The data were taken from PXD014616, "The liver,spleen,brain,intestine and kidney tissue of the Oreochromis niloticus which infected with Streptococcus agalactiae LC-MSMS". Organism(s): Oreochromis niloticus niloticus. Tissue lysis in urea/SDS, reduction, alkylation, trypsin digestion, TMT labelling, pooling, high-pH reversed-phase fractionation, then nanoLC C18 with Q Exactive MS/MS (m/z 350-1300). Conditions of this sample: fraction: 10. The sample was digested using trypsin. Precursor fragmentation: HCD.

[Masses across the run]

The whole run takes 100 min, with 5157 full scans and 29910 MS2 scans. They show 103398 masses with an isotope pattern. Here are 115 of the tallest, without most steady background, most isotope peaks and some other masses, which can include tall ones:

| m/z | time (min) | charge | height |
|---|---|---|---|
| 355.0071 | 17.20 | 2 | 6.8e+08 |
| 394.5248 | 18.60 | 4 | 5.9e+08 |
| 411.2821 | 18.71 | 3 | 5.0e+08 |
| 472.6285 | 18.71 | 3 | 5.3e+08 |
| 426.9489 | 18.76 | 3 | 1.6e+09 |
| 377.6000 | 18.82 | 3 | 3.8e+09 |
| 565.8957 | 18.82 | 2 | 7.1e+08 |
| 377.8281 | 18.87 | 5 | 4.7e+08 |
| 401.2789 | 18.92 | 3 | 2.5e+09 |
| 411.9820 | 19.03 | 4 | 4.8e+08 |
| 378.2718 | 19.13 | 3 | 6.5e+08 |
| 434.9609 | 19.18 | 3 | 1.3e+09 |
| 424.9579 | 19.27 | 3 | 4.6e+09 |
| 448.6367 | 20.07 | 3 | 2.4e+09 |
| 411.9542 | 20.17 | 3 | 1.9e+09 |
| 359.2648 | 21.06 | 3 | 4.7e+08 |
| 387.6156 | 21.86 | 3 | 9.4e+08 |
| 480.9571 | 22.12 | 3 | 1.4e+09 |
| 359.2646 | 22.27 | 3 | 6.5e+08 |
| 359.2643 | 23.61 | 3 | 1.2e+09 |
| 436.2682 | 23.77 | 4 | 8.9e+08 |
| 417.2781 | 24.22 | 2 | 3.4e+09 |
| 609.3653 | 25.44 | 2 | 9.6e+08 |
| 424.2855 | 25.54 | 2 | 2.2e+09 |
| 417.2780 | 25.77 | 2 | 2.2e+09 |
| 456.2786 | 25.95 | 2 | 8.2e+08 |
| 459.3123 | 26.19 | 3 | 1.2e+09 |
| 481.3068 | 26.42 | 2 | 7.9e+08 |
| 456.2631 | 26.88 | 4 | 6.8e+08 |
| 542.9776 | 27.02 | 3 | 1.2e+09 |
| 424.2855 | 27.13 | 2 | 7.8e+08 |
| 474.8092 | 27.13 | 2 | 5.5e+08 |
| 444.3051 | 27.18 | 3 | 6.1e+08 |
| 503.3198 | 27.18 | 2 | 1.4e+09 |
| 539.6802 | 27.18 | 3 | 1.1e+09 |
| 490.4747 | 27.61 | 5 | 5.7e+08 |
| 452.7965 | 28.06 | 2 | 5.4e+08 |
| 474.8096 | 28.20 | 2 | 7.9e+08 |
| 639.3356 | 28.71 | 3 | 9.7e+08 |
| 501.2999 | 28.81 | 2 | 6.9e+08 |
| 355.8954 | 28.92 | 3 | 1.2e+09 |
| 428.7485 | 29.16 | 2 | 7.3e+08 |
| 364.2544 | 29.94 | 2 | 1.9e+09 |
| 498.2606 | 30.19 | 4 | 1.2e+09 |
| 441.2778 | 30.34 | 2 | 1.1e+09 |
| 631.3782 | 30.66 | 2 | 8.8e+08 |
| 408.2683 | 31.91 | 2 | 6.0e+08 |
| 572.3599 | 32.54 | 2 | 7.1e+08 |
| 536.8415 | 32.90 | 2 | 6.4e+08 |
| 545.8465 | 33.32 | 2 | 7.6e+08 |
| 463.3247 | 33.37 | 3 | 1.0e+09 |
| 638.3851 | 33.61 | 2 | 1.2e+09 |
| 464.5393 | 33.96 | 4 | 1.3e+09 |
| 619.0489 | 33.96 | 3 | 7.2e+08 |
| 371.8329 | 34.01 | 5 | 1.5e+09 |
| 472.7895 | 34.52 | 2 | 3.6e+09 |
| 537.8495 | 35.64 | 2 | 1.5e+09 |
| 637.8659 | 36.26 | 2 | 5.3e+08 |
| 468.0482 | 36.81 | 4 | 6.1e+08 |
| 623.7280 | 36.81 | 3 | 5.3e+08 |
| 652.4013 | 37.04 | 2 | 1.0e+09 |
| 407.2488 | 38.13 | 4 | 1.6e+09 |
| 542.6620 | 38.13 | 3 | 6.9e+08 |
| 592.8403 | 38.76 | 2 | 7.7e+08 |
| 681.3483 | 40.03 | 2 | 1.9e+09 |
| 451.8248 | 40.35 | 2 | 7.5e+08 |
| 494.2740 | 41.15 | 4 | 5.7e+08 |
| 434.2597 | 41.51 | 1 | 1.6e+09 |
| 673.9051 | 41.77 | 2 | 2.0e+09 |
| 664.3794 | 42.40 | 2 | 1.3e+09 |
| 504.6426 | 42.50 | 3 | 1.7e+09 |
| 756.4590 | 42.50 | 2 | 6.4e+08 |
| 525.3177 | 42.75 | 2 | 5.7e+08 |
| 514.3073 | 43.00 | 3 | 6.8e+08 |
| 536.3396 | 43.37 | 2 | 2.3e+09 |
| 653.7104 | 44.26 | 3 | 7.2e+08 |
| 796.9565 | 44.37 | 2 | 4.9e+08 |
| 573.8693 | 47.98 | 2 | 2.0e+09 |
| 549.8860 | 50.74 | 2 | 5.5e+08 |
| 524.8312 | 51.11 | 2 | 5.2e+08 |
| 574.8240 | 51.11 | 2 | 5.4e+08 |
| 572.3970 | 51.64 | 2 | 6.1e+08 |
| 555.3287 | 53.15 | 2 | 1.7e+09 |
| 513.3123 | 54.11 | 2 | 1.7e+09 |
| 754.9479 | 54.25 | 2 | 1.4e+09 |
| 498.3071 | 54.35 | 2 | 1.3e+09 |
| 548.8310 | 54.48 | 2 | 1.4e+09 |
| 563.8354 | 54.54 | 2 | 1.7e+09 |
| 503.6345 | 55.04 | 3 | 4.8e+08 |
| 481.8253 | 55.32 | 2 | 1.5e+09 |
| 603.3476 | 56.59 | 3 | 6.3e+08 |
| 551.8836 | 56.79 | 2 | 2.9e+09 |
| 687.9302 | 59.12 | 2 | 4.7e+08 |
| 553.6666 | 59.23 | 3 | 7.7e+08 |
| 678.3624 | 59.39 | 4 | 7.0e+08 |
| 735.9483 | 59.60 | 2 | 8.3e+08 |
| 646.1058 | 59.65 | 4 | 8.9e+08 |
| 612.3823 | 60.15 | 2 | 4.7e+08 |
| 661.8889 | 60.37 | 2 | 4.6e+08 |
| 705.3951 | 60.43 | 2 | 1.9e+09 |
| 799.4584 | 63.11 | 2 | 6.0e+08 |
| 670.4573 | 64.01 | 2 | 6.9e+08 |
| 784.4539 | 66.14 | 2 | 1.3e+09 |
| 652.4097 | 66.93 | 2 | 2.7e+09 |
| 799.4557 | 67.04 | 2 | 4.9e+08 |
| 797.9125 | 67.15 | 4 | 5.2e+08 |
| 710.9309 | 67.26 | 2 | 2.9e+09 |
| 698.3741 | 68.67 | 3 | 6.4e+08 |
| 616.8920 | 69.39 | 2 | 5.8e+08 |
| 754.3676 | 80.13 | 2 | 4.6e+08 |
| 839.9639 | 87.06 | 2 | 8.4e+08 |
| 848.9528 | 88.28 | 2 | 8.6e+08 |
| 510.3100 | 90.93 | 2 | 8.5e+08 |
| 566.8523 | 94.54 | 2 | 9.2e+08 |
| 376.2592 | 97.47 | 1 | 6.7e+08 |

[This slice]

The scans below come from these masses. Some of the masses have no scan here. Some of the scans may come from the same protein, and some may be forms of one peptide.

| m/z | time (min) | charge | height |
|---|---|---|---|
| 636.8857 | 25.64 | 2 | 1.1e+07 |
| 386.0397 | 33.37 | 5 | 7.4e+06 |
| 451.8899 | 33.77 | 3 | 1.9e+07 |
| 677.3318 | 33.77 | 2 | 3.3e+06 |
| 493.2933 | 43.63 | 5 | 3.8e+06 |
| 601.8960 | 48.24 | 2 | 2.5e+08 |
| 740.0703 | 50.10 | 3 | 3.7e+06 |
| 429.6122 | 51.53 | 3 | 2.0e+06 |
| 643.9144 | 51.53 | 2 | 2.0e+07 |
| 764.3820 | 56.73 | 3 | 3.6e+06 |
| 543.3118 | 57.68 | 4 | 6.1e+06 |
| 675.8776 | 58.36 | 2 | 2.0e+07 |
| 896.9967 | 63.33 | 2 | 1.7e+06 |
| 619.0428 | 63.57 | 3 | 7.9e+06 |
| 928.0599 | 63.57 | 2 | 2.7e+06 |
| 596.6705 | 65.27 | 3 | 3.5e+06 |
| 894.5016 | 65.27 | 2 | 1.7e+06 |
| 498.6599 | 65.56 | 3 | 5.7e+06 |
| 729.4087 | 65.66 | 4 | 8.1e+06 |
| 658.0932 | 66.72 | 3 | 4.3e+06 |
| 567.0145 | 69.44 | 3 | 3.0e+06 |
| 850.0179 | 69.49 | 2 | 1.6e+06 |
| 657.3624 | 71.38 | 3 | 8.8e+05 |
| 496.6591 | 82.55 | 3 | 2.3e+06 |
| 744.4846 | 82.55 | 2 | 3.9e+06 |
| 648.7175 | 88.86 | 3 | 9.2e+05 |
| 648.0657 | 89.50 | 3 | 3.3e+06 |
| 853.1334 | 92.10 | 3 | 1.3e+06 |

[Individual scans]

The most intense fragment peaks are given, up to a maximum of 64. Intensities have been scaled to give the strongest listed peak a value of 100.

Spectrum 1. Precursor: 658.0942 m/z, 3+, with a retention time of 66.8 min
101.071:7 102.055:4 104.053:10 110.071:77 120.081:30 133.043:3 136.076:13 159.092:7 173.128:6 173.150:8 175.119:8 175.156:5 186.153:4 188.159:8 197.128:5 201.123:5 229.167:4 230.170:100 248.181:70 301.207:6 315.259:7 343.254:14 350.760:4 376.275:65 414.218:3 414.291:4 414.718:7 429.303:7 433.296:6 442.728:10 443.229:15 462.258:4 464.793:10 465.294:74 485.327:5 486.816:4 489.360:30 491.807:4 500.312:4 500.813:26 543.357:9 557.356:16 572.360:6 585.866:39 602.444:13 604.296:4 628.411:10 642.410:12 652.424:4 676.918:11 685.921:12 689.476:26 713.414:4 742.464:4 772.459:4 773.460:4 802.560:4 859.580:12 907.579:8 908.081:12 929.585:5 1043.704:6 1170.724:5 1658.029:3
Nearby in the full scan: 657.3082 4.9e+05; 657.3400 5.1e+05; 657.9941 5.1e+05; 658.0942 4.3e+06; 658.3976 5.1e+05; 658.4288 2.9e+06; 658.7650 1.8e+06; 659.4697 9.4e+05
Proposed peptide: (+229.16)-IK(+229.16)NDALGISLIK(+229.16)
Conf.: 99%
Peak assignments:
376.275  y1
489.360  y2
602.444  y3
689.476  y4
802.560  y5
859.580  y6
1043.704  y8
343.254  b1
350.760  b2^2+
929.585  b4
465.294  b4^2+
500.813  b5^2+
557.356  b6^2+
1170.724  b7
585.866  b7^2+
642.410  b8^2+
685.921  b9^2+
742.464  b10^2+
491.807  b5-H2O^2+
676.918  b9-H2O^2+
315.259  a1
652.424  parent-NH3^3+
173.128  internal IS-CO
201.123  internal IS
230.170  intact tag

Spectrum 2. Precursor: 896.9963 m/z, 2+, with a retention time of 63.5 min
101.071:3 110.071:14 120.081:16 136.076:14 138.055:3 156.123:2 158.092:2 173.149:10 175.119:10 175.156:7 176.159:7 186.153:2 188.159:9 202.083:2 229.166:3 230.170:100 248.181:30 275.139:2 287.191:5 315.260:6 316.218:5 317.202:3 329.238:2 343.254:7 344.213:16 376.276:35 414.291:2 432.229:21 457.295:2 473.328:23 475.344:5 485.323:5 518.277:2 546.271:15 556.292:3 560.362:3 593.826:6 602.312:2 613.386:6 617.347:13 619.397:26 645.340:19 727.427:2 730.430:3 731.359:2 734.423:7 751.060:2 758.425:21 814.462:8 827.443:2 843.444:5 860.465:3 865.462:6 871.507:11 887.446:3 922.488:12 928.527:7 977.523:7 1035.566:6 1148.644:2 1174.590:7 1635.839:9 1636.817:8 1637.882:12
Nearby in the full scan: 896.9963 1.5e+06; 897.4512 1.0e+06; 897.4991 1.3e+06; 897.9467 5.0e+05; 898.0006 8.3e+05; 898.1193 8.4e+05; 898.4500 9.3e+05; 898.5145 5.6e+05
Proposed peptide: (+229.16)-SDNVLLGMDGSVK(+229.16)
Conf.: 99%
Peak assignments:
376.276  y1
475.344  y2
619.397  y4
734.423  y5
865.462  y6
922.488  y7
1035.566  y8
1148.644  y9
317.202  b1
432.229  b2
546.271  b3
645.340  b4
758.425  b5
871.507  b6
928.527  b7
1174.590  b9
518.277  a3
617.347  a4
730.430  a5
230.170  intact tag
Probable second peptide in the scan: (+229.16)-IAAQNSYFENSGAFTGENSPK(+229.16) [z=3] - b2 414.291, y2 473.328, y3 560.362, b4 613.386, b5 727.427, b6 814.462, y6 860.465, b7 977.523

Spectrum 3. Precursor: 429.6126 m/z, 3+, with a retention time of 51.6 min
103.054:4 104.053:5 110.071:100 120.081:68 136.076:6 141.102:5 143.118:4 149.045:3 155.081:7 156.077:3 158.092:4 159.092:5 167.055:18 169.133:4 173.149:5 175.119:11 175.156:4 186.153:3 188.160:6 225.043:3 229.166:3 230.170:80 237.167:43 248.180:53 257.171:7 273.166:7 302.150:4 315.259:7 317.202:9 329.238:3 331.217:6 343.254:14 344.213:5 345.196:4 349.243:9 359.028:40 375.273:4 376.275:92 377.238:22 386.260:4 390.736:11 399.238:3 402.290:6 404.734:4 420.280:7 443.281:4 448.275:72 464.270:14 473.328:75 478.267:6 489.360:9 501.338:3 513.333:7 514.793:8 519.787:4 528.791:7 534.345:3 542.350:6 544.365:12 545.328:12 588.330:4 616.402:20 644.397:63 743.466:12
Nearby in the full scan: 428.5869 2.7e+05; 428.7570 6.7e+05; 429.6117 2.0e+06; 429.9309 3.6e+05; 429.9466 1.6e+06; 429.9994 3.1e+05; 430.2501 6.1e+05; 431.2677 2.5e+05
Proposed peptide: (+229.16)-FAPVVAPK(+229.16)
Conf.: 99%
Peak assignments:
376.275  y1
473.328  y2
237.167  y2^2+
544.365  y3
420.280  y6^2+
377.238  b1
448.275  b2
545.328  b3
644.397  b4
743.466  b5
349.243  a1
616.402  a4
120.081  imm(F)
230.170  intact tag

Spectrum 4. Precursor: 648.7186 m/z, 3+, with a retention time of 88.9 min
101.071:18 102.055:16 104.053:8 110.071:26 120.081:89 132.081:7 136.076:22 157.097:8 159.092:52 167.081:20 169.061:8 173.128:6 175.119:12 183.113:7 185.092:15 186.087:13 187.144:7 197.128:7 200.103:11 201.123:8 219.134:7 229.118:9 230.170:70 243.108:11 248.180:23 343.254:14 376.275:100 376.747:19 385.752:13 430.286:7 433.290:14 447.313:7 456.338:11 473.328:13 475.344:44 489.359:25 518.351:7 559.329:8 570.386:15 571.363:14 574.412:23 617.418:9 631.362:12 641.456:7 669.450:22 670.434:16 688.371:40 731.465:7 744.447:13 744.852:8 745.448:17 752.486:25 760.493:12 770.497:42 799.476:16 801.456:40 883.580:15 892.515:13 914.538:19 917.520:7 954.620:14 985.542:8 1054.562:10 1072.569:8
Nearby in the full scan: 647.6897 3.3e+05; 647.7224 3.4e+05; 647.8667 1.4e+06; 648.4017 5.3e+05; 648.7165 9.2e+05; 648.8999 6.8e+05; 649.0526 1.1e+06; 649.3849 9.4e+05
Proposed peptide: (+229.16)-SLEELLLDANQLK(+229.16)
Conf.: 98%
Peak assignments:
376.275  y1
489.359  y2
617.418  y3
731.465  y4
917.520  y6
430.286  b2
559.329  b3
688.371  b4
801.456  b5
914.538  b6
101.071  imm(Q)
102.055  imm(E)
230.170  intact tag

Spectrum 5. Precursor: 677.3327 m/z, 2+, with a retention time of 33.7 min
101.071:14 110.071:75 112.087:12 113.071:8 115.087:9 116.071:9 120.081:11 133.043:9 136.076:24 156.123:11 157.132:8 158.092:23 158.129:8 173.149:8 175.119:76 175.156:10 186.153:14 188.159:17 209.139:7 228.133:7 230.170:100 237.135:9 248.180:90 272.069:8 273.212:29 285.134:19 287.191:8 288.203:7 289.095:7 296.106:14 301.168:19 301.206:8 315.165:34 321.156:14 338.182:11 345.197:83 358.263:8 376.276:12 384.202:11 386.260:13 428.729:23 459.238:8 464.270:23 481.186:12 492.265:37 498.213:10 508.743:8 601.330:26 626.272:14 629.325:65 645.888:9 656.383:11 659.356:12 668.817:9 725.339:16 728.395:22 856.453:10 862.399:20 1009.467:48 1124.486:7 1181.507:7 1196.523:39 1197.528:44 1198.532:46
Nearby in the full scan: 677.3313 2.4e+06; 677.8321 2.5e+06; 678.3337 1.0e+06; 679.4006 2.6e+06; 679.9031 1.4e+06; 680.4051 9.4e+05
Proposed peptide: (+229.16)-DFHVQC(+57.02)YR
Conf.: 99%
Peak assignments:
175.119  y1
338.182  y2
498.213  y3
626.272  y4
725.339  y5
862.399  y6
1009.467  y7
345.197  b1
492.265  b2
629.325  b3
728.395  b4
856.453  b5
428.729  b5^2+
508.743  b6^2+
158.092  y1-NH3
321.156  y2-NH3
481.186  y3-NH3
464.270  a2
601.330  a3
668.817  parent-NH3^2+
209.139  internal HV-CO
228.133  internal VQ
237.135  internal HV
285.134  internal FH
289.095  internal QC(+57.02)
384.202  internal FHV
101.071  imm(Q)
110.071  imm(H)
112.087  imm(R-NH3)
120.081  imm(F)
133.043  imm(C(cam))
136.076  imm(Y)
230.170  intact tag

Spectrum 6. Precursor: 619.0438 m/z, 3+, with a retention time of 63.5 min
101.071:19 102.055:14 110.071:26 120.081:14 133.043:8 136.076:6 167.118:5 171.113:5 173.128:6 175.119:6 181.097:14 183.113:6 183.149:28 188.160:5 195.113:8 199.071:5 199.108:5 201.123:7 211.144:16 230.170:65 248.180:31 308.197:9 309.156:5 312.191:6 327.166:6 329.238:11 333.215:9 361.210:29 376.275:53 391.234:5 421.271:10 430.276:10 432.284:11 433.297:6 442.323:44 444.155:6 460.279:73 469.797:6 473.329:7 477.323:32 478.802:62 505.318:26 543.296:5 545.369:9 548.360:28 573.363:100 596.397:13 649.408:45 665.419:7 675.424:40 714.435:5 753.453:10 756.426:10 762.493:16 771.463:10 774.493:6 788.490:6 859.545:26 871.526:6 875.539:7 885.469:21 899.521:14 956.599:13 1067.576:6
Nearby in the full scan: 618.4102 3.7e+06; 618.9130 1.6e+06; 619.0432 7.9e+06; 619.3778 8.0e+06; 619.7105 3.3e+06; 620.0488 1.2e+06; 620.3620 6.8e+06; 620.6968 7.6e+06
Proposed peptide: (+229.16)-MVIPTQPPLTATK(+229.16)
Conf.: 99%
Peak assignments:
376.275  y1
477.323  y2
548.360  y3
649.408  y4
762.493  y5
859.545  y6
430.276  y6^2+
956.599  y7
478.802  y7^2+
361.210  b1
460.279  b2
573.363  b3
771.463  b5
899.521  b6
421.271  y6-H2O^2+
469.797  y7-H2O^2+
753.453  b5-H2O
333.215  a1
432.284  a2
545.369  a3
871.526  a6
167.118  internal PP-CO
171.113  internal PT-CO
181.097  internal PT-H2O
183.149  internal IP-CO
195.113  internal PP
199.108  internal PT
211.144  internal IP
308.197  internal PPL
309.156  internal PTQ-H2O
312.191  internal IPT
327.166  internal PTQ
101.071  imm(Q)
230.170  intact tag

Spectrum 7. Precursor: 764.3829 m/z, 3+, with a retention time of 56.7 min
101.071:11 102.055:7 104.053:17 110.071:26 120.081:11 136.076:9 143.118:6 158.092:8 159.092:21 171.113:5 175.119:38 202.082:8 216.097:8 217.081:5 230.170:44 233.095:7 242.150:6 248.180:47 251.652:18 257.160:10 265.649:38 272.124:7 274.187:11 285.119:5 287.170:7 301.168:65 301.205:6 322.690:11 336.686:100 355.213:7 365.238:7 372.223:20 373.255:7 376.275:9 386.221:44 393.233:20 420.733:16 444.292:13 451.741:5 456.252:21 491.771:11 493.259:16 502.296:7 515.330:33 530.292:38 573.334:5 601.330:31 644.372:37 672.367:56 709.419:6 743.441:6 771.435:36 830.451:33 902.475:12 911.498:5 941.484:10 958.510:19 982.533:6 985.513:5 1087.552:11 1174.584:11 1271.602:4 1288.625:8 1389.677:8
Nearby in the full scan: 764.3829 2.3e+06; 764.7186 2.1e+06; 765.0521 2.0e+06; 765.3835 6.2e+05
Proposed peptide: (+229.16)-YHAAVMTNSEQWEAAVVR
Conf.: 99%
Peak assignments:
175.119  y1
274.187  y2
373.255  y3
444.292  y4
515.330  y5
644.372  y6
322.690  y6^2+
830.451  y7
958.510  y8
1087.552  y9
1174.584  y10
1288.625  y11
1389.677  y12
393.233  b1
530.292  b2
265.649  b2^2+
601.330  b3
301.168  b3^2+
672.367  b4
336.686  b4^2+
771.435  b5
386.221  b5^2+
902.475  b6
451.741  b6^2+
158.092  y1-NH3
257.160  y2-NH3
941.484  y8-NH3
1271.602  y11-NH3
985.513  b7-H2O
493.259  b7-H2O^2+
365.238  a1
502.296  a2
573.334  a3
743.441  a5
143.118  internal AV-CO
171.113  internal AV
202.082  internal NS
216.097  internal TN
217.081  internal SE
233.095  internal MT
242.150  internal AAV
272.124  internal EAA
101.071  imm(Q)
102.055  imm(E)
104.053  imm(M)
110.071  imm(H)
136.076  imm(Y)
159.092  imm(W)
230.170  intact tag

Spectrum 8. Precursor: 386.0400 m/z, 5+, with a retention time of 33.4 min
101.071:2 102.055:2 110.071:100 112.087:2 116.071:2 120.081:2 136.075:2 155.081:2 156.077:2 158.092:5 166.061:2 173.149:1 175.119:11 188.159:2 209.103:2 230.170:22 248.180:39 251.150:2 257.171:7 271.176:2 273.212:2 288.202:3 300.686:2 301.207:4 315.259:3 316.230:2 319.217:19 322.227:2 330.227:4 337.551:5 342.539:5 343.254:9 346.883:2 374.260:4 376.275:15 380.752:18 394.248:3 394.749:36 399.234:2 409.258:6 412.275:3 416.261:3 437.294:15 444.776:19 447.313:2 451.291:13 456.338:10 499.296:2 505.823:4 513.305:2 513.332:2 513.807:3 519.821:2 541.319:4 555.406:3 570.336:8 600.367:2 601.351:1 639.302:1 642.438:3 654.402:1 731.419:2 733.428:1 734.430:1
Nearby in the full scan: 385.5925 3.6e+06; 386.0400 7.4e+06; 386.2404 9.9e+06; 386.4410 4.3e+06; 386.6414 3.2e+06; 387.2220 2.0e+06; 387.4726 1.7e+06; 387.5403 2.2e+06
Proposed peptide: unassigned

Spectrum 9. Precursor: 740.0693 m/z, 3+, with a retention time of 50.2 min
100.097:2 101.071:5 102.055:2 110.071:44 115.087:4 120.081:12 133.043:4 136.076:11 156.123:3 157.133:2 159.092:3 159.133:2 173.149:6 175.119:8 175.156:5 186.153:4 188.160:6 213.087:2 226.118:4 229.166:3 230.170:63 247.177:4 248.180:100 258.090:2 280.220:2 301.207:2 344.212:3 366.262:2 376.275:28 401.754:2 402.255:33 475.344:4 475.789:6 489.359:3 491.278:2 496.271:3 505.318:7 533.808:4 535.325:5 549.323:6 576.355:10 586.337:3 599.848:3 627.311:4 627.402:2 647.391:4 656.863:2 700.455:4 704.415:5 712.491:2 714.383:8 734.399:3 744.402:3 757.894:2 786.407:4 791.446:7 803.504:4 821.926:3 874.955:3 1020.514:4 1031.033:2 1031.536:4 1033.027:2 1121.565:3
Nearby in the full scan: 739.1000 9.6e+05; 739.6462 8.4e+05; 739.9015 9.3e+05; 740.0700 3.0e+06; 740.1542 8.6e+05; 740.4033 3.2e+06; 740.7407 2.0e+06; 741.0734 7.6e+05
Proposed peptide: (+229.16)-K(+229.16)TDFFTGGDSGAAEK(+229.16)
Conf.: 99%
Peak assignments:
376.275  y1
505.318  y2
576.355  y3
647.391  y4
704.415  y5
791.446  y6
1020.514  y9
1121.565  y10
803.504  b3
402.255  b3^2+
475.789  b4^2+
549.323  b5^2+
599.848  b6^2+
656.863  b8^2+
714.383  b9^2+
757.894  b10^2+
786.407  b11^2+
821.926  b12^2+
734.399  parent-NH3^3+
102.055  imm(E)
120.081  imm(F)
230.170  intact tag

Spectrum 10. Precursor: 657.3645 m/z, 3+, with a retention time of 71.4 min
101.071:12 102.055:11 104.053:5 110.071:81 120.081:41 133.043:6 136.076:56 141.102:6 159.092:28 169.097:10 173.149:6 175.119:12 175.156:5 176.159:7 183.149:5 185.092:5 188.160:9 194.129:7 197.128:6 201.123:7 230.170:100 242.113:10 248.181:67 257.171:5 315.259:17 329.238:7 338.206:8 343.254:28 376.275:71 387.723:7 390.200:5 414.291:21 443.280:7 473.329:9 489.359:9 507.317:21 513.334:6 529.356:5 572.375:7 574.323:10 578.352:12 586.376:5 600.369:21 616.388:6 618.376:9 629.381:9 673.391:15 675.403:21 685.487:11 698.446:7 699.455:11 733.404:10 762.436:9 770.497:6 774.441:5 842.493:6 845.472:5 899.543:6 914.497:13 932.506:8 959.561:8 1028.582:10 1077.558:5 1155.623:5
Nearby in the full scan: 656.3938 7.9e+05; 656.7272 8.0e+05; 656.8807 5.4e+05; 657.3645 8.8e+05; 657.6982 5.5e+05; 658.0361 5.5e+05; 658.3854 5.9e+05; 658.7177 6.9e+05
Proposed peptide: (+229.16)-VNMVTASYLSPAMK(+229.16)
Conf.: 99%
Peak assignments:
376.275  y1
507.317  y2
578.352  y3
675.403  y4
338.206  y4^2+
762.436  y5
329.238  b1
443.280  b2
574.323  b3
673.391  b4
774.441  b5
845.472  b6
932.506  b7
914.497  b7-H2O
1077.558  b8-H2O
104.053  imm(M)
136.076  imm(Y)
230.170  intact tag

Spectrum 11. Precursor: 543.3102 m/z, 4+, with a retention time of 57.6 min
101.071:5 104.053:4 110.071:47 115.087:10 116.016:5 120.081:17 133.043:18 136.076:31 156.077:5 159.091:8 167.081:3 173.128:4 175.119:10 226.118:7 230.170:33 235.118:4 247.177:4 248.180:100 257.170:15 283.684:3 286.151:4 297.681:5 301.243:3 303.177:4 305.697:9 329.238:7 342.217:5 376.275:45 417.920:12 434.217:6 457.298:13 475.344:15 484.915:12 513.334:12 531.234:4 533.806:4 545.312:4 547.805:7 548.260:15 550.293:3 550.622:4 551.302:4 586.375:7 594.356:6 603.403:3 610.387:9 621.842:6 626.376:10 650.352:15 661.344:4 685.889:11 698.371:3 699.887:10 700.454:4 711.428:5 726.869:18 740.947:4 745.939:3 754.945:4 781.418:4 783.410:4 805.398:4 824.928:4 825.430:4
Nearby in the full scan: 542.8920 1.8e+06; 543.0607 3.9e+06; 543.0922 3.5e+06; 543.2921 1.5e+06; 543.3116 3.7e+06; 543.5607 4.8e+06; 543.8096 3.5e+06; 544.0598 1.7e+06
Proposed peptide: no peptide assigned

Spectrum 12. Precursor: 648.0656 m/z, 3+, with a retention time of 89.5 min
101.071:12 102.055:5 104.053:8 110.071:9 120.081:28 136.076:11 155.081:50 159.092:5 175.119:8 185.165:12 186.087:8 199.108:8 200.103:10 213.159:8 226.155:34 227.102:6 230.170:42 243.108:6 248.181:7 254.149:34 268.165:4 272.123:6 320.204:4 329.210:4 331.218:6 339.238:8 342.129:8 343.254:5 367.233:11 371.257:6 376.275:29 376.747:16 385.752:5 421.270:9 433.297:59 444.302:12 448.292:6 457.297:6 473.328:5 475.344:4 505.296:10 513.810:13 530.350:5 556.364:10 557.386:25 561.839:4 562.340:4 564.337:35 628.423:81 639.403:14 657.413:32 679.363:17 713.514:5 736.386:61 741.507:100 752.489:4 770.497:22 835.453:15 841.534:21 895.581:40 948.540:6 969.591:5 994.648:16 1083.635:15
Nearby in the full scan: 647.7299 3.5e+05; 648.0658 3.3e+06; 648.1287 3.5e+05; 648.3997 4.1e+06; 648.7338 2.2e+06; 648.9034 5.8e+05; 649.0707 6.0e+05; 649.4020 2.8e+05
Proposed peptide: (+229.16)-TLLALPGVLVGDMGK(+229.16)
Conf.: 99%
Peak assignments:
376.275  y1
433.297  y2
564.337  y3
679.363  y4
736.386  y5
835.453  y6
948.540  y7
331.218  b1
444.302  b2
557.386  b3
628.423  b4
741.507  b5
895.581  b7
994.648  b8
713.514  a5
155.081  internal PG
185.165  internal VL-CO
213.159  internal VL
254.149  internal PGV
268.165  internal LPG
272.123  internal VGD
367.233  internal LPGV
104.053  imm(M)
230.170  intact tag

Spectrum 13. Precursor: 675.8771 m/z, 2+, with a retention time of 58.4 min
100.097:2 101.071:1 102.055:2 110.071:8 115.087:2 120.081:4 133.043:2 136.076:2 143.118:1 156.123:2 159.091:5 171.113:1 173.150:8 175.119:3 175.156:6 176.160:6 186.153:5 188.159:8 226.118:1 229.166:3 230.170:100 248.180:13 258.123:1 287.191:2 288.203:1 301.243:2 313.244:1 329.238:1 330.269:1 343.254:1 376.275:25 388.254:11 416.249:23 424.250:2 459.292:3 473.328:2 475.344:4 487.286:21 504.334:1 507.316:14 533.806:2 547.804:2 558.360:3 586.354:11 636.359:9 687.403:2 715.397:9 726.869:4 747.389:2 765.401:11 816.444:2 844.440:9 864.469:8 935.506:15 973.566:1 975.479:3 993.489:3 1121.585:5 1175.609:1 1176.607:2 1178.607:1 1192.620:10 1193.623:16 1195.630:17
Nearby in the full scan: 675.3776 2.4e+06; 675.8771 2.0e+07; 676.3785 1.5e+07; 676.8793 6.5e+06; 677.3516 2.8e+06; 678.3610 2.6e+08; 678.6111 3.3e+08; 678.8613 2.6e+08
Proposed peptide: (+229.16)-WAVEEMK(+229.16)
Conf.: 99%
Peak assignments:
376.275  y1
507.316  y2
636.359  y3
765.401  y4
864.469  y5
935.506  y6
416.249  b1
487.286  b2
586.354  b3
715.397  b4
844.440  b5
975.479  b6
747.389  y4-H2O
388.254  a1
459.292  a2
558.360  a3
687.403  a4
816.444  a5
143.118  internal AV-CO
171.113  internal AV
102.055  imm(E)
159.091  imm(W)
230.170  intact tag

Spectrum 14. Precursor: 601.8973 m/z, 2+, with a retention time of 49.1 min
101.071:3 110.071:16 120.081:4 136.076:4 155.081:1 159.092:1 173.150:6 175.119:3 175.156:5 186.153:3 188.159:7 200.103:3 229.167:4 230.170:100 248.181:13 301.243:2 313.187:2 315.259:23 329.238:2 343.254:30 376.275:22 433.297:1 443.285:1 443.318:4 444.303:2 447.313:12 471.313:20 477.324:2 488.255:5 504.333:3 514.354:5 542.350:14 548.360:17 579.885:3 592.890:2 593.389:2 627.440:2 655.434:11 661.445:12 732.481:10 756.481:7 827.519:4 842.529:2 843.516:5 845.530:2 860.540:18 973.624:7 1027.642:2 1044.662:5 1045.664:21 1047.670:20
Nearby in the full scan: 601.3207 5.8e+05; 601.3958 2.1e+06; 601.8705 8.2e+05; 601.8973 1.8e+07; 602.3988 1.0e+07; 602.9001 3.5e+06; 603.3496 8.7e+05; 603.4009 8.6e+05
Proposed peptide: (+229.16)-IQALTAK(+229.16)
Conf.: 70%
Close rivals: (+229.16)-LQALTAK(+229.16) (30%)
These differ only by I and L, which have the same mass.
Peak assignments (best match):
376.275  y1
447.313  y2
548.360  y3
661.445  y4
732.481  y5
860.540  y6
343.254  b1
471.313  b2
542.350  b3
655.434  b4
756.481  b5
827.519  b6
842.529  y6-H2O
843.516  y6-NH3
315.259  a1
443.318  a2
514.354  a3
627.440  a4
592.890  parent-H2O^2+
593.389  parent-NH3^2+
200.103  internal QA
313.187  internal QAL
101.071  imm(Q)
230.170  intact tag

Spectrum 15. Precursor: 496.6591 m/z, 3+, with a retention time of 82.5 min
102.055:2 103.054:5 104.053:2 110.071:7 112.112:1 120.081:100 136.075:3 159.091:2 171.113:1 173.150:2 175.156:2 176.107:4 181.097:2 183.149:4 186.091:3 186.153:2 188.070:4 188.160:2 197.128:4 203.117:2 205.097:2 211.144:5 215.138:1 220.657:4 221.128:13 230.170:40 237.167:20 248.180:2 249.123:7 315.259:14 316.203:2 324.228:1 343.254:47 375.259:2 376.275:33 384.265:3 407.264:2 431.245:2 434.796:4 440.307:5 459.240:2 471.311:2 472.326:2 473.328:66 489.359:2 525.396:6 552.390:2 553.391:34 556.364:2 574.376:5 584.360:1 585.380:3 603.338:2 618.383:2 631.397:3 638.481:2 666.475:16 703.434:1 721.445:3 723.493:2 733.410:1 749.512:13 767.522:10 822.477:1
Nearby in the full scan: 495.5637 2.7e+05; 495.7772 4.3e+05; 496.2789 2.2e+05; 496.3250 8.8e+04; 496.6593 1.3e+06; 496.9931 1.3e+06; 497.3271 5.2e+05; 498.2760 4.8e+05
Proposed peptide: (+229.16)-IPLLTFTPK(+229.16)
Conf.: 99%
Peak assignments:
376.275  y1
473.328  y2
237.167  y2^2+
574.376  y3
721.445  y4
343.254  b1
440.307  b2
553.391  b3
666.475  b4
767.522  b5
556.364  y3-H2O
703.434  y4-H2O
749.512  b5-H2O
315.259  a1
525.396  a3
638.481  a4
183.149  internal PL-CO
197.128  internal LT-H2O
211.144  internal PL
215.138  internal LT
221.128  internal TF-CO
249.123  internal TF
324.228  internal PLL
120.081  imm(F)
230.170  intact tag

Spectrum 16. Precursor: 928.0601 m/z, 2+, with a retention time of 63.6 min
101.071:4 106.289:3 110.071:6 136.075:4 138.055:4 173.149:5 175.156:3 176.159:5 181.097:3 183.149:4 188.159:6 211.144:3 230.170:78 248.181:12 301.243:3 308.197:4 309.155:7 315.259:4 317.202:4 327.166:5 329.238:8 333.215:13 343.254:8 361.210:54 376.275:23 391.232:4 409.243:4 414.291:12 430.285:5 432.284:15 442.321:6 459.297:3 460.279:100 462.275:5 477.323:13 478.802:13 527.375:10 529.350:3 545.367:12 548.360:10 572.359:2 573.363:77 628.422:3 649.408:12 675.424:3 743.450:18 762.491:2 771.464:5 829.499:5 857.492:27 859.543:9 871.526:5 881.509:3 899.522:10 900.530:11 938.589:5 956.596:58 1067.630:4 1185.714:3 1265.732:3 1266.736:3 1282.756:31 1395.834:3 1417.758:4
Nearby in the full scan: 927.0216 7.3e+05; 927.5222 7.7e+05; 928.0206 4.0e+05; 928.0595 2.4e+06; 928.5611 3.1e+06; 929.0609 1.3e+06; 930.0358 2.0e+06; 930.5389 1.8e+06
The same neutral mass as scan 6, in a different charge state and at about the same time. The peaks in common include scan 6's y1, y2, y3, y4, y5, y6, y7 and y7^2+.
Proposed peptide: (+229.16)-MVIPTQPPLTATK(+229.16)
Conf.: 99%
Peak assignments:
376.275  y1
477.323  y2
548.360  y3
649.408  y4
762.491  y5
859.543  y6
956.596  y7
478.802  y7^2+
1185.714  y9
1282.756  y10
1395.834  y11
361.210  b1
460.279  b2
573.363  b3
771.464  b5
899.522  b6
938.589  y7-H2O
1067.630  y8-NH3
1265.732  y10-NH3
881.509  b6-H2O
333.215  a1
432.284  a2
545.367  a3
871.526  a6
183.149  internal IP-CO
211.144  internal IP
308.197  internal PPL
309.155  internal PTQ-H2O
327.166  internal PTQ
409.243  internal PPLT
101.071  imm(Q)
230.170  intact tag
900.530  b6 M+1
1266.736  y10-NH3 M+1

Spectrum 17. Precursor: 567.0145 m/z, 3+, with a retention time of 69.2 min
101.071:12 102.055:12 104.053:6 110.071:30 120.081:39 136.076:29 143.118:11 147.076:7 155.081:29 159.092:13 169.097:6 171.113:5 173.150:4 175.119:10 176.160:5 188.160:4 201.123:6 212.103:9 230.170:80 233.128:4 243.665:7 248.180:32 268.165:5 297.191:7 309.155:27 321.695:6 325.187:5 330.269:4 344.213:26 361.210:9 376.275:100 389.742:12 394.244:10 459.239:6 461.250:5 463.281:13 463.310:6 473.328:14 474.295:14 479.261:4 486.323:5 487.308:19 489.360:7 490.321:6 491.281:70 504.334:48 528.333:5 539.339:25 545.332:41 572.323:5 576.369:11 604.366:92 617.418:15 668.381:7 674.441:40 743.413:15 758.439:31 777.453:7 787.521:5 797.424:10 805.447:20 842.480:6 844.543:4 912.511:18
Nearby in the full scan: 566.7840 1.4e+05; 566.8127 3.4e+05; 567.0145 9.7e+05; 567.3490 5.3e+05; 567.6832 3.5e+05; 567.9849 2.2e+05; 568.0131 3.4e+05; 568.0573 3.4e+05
Proposed peptide: (+229.16)-NFIPGPGLGLQK(+229.16)
Conf.: 99%
Peak assignments:
376.275  y1
504.334  y2
617.418  y3
674.441  y4
787.521  y5
844.543  y6
344.213  b1
491.281  b2
604.366  b3
758.439  b5
912.511  b7
486.323  y2-H2O
487.308  y2-NH3
463.281  a2
576.369  a3
143.118  internal GL-CO
155.081  internal PG
171.113  internal GL
212.103  internal GPG
268.165  internal IPG
309.155  internal PGPG
325.187  internal GPGL
479.261  internal PGPGLG
101.071  imm(Q)
120.081  imm(F)
230.170  intact tag

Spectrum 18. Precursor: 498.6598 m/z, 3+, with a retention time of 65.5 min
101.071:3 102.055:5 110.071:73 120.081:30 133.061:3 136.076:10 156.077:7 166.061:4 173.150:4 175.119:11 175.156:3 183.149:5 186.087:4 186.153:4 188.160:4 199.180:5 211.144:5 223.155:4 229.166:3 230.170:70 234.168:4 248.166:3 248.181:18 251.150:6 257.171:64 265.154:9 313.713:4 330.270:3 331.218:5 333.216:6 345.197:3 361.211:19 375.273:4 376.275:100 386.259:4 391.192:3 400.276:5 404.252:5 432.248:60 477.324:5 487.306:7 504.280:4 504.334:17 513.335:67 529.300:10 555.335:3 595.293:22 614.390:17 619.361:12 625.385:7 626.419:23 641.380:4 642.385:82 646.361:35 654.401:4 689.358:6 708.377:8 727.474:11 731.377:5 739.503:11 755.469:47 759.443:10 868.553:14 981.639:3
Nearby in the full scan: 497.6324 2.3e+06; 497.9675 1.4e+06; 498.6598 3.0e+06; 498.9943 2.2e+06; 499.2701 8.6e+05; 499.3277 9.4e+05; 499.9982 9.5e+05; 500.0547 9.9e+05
Proposed peptide: no peptide assigned

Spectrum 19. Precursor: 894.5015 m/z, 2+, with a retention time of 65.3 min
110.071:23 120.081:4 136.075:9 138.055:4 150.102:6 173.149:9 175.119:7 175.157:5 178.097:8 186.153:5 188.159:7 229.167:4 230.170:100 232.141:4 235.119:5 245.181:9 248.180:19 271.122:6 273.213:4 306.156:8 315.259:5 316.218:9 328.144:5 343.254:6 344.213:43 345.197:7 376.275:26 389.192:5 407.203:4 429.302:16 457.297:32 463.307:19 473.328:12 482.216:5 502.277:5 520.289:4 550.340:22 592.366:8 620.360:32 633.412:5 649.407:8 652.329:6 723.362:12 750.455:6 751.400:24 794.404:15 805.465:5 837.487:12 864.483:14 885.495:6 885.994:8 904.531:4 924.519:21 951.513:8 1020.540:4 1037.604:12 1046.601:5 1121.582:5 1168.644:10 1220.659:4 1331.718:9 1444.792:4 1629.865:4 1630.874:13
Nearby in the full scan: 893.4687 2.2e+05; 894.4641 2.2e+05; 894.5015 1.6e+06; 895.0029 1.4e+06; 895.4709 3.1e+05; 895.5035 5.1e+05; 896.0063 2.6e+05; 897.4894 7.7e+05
Proposed peptide: (+229.16)-NLYMLSSTVSSK(+229.16)
Conf.: 99%
Peak assignments:
376.275  y1
463.307  y2
550.340  y3
649.407  y4
750.455  y5
837.487  y6
924.519  y7
1037.604  y8
1168.644  y9
1331.718  y10
1444.792  y11
344.213  b1
457.297  b2
620.360  b3
751.400  b4
864.483  b5
951.513  b6
1020.540  b7-H2O
1121.582  b8-H2O
1220.659  b9-H2O
316.218  a1
429.302  a2
592.366  a3
885.495  parent-H2O^2+
885.994  parent-NH3^2+
136.075  imm(Y)
230.170  intact tag

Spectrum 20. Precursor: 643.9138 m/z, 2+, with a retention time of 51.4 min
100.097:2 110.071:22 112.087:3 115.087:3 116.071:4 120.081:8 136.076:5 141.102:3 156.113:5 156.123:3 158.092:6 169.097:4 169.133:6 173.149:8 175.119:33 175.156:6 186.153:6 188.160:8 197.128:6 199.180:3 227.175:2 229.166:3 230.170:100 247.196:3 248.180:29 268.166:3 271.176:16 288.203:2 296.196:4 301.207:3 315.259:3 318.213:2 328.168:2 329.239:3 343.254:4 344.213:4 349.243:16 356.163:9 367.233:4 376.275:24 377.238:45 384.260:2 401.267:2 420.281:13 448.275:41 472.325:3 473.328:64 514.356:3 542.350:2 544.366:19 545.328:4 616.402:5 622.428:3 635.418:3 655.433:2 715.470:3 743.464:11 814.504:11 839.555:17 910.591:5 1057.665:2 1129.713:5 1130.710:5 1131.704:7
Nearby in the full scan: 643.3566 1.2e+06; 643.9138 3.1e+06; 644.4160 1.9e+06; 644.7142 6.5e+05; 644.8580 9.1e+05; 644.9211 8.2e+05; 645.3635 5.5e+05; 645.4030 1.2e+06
The same neutral mass as scan 3, at another charge and at about the same time. Recurring here: that scan's b1, b2, b3, b5, y1, y2, y3 and y6^2+.
Proposed peptide: (+229.16)-FAPVVAPK(+229.16)
Conf.: 99%
Peak assignments:
376.275  y1
473.328  y2
544.366  y3
839.555  y6
420.281  y6^2+
910.591  y7
377.238  b1
448.275  b2
545.328  b3
743.464  b5
814.504  b6
349.243  a1
715.470  a5
141.102  internal AP-CO
169.097  internal AP
169.133  internal PV-CO
197.128  internal PV
268.166  internal APV
296.196  internal PVV
367.233  internal APVV
120.081  imm(F)
230.170  intact tag

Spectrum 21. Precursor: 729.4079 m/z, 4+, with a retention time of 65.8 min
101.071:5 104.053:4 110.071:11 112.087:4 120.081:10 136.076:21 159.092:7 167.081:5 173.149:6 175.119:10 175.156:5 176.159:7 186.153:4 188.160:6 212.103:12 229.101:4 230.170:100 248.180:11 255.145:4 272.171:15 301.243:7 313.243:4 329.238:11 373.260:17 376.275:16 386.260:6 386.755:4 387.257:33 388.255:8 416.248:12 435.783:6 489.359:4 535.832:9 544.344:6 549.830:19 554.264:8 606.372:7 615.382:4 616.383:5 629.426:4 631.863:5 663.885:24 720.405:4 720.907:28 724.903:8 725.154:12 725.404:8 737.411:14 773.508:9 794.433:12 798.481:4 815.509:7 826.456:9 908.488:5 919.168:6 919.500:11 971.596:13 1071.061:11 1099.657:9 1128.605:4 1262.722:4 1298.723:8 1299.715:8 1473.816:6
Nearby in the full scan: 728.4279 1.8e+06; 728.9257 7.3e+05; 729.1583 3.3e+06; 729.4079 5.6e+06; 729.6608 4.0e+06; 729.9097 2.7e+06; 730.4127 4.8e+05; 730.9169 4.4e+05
Proposed peptide: (+229.16)-WK(+229.16)PPMIDNPNYQGVWK(+229.16)PR picked at isotope +1
Conf.: 99%
Peak assignments:
175.119  y1
272.171  y2
629.426  y3
815.509  y4
971.596  y6
1099.657  y7
1262.722  y8
631.863  y8^2+
1473.816  y10
737.411  y10^2+
794.433  y11^2+
908.488  y13^2+
1071.061  y16^2+
416.248  b1
773.508  b2
387.257  b2^2+
435.783  b3^2+
549.830  b5^2+
606.372  b6^2+
663.885  b7^2+
720.907  b8^2+
826.456  b10^2+
255.145  y2-NH3
798.481  y4-NH3
388.255  a1
724.903  parent-NH3^4+
212.103  internal NP
229.101  internal PM
544.344  internal WK(+229.16)
554.264  internal PPMID
101.071  imm(Q)
104.053  imm(M)
112.087  imm(R-NH3)
136.076  imm(Y)
159.092  imm(W)
230.170  intact tag
725.154  parent-NH3^4+ M+1
725.404  parent-NH3^4+ M+2

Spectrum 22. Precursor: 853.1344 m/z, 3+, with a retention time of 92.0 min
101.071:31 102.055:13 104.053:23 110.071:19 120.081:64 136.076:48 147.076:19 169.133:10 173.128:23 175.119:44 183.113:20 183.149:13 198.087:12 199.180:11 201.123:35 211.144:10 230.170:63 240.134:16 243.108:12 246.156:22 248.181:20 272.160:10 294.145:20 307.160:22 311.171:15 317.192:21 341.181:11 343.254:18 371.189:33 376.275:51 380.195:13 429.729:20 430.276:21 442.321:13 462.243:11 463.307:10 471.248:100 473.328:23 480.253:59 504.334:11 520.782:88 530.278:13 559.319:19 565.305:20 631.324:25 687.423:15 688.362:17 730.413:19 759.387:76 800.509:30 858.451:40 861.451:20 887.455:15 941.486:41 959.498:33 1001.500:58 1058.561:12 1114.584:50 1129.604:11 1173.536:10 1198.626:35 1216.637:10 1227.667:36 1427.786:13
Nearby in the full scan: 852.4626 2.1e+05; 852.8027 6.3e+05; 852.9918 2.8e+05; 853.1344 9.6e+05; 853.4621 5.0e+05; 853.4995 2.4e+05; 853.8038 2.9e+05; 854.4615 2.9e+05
Proposed peptide: (+229.16)-DQGTQVTVASILLNQAEELAAR picked at isotope +1
Conf.: 99%
Peak assignments:
175.119  y1
246.156  y2
317.192  y3
430.276  y4
559.319  y5
688.362  y6
887.455  y8
1001.500  y9
1114.584  y10
1227.667  y11
1427.786  y13
530.278  b3
631.324  b4
759.387  b5
858.451  b6
959.498  b7
1058.561  b8
1129.604  b9
1216.637  b10
941.486  b7-H2O
1198.626  b10-H2O
272.160  internal TVA
101.071  imm(Q)
102.055  imm(E)
230.170  intact tag

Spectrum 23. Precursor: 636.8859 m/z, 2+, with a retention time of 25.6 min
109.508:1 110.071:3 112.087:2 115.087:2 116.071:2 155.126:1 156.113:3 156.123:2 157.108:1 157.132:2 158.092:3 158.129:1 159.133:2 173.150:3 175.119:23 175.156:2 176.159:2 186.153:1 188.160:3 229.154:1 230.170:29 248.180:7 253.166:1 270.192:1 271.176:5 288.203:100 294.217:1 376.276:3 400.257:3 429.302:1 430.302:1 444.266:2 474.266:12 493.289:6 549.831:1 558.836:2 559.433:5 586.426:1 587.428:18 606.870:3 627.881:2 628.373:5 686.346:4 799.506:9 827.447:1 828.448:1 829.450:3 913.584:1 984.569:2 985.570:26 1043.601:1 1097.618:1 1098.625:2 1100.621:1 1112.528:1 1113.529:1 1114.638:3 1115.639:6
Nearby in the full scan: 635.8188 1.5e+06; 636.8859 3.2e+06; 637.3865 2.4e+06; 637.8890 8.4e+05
Proposed peptide: (+229.16)-K(+229.16)PDADLR
Conf.: 35%
Close rivals: something unlisted (65%)
Peak assignments:
175.119  y1
288.203  y2
474.266  y4
686.346  y6
587.428  b1
799.506  b3
985.570  b5
493.289  b5^2+
549.831  b6^2+
157.108  y1-H2O
158.092  y1-NH3
270.192  y2-H2O
271.176  y2-NH3
559.433  a1
627.881  parent-H2O^2+
628.373  parent-NH3^2+
112.087  imm(R-NH3)
230.170  intact tag

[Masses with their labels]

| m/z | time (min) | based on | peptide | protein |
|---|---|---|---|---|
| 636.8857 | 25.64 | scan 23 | (+229.16)-K(+229.16)PDADLR (only a guess) | CANX, if the peptide is right |
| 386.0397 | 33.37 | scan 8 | not assigned | - |
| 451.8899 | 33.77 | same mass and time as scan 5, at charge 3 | (+229.16)-DFHVQC(+57.02)YR | LPP |
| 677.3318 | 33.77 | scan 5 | (+229.16)-DFHVQC(+57.02)YR | LPP |
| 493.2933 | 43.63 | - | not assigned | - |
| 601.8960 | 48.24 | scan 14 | (+229.16)-IQALTAK(+229.16) (I or L uncertain) | LPP |
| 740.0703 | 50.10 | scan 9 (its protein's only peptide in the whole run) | (+229.16)-K(+229.16)TDFFTGGDSGAAEK(+229.16) | NUDC (rests on one peptide) |
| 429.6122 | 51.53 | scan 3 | (+229.16)-FAPVVAPK(+229.16) | LPP |
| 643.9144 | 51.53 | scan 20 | (+229.16)-FAPVVAPK(+229.16) | LPP |
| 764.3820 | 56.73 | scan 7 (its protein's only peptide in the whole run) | (+229.16)-YHAAVMTNSEQWEAAVVR | NPEPL1 (rests on one peptide) |
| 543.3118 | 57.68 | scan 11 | not assigned | - |
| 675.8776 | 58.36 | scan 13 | (+229.16)-WAVEEMK(+229.16) | CANX |
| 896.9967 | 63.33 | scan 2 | (+229.16)-SDNVLLGMDGSVK(+229.16) | pak2b |
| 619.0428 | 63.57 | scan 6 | (+229.16)-MVIPTQPPLTATK(+229.16) | LPP |
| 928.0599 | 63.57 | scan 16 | (+229.16)-MVIPTQPPLTATK(+229.16) | LPP |
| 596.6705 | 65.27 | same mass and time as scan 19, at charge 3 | (+229.16)-NLYMLSSTVSSK(+229.16) | PGM2 |
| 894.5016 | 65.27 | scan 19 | (+229.16)-NLYMLSSTVSSK(+229.16) | PGM2 |
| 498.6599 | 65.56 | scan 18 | not assigned | - |
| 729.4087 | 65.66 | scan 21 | (+229.16)-WK(+229.16)PPMIDNPNYQGVWK(+229.16)PR picked at isotope +1 | CANX |
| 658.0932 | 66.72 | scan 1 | (+229.16)-IK(+229.16)NDALGISLIK(+229.16) | GPD1 |
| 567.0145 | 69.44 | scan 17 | (+229.16)-NFIPGPGLGLQK(+229.16) | neu1b |
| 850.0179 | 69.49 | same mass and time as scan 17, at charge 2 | (+229.16)-NFIPGPGLGLQK(+229.16) | neu1b |
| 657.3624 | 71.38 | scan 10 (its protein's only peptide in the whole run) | (+229.16)-VNMVTASYLSPAMK(+229.16) | AASS (rests on one peptide) |
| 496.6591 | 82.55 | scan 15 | (+229.16)-IPLLTFTPK(+229.16) | neu1b |
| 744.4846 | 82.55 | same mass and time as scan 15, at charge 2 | (+229.16)-IPLLTFTPK(+229.16) | neu1b |
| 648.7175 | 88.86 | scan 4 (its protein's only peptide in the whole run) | (+229.16)-SLEELLLDANQLK(+229.16) | SCRIB (rests on one peptide) |
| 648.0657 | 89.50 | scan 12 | (+229.16)-TLLALPGVLVGDMGK(+229.16) | ACOX3 |
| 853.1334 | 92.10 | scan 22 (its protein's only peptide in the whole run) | (+229.16)-DQGTQVTVASILLNQAEELAAR picked at isotope +1 | AASS (rests on one peptide) |

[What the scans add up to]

- Scans 3, 5, 6, 14, 16 and 20: 4 peptides of LIM domain containing preferred translocation partner in lipoma (LPP, I3KT78). These scans cover residues 39-46, 163-175, 522-529 and 562-568 of its 573 residues.
- Scans 10 and 22: 2 peptides of Alpha-aminoadipic semialdehyde synthase, mitochondrial (AASS, A0A669B2C6). These scans cover residues 505-526 and 575-588 of its 930 residues.
- Scans 13 and 21: 2 peptides of Calnexin (CANX, A0A669E4A1). These scans cover residues 122-128 and 401-418 of its 609 residues. Scan 23 may belong here too.
- Scans 15 and 17: 2 peptides of Sialidase-1 (neu1b, A0A0S3QQY0). These scans cover residues 72-80 and 188-199 of its 405 residues.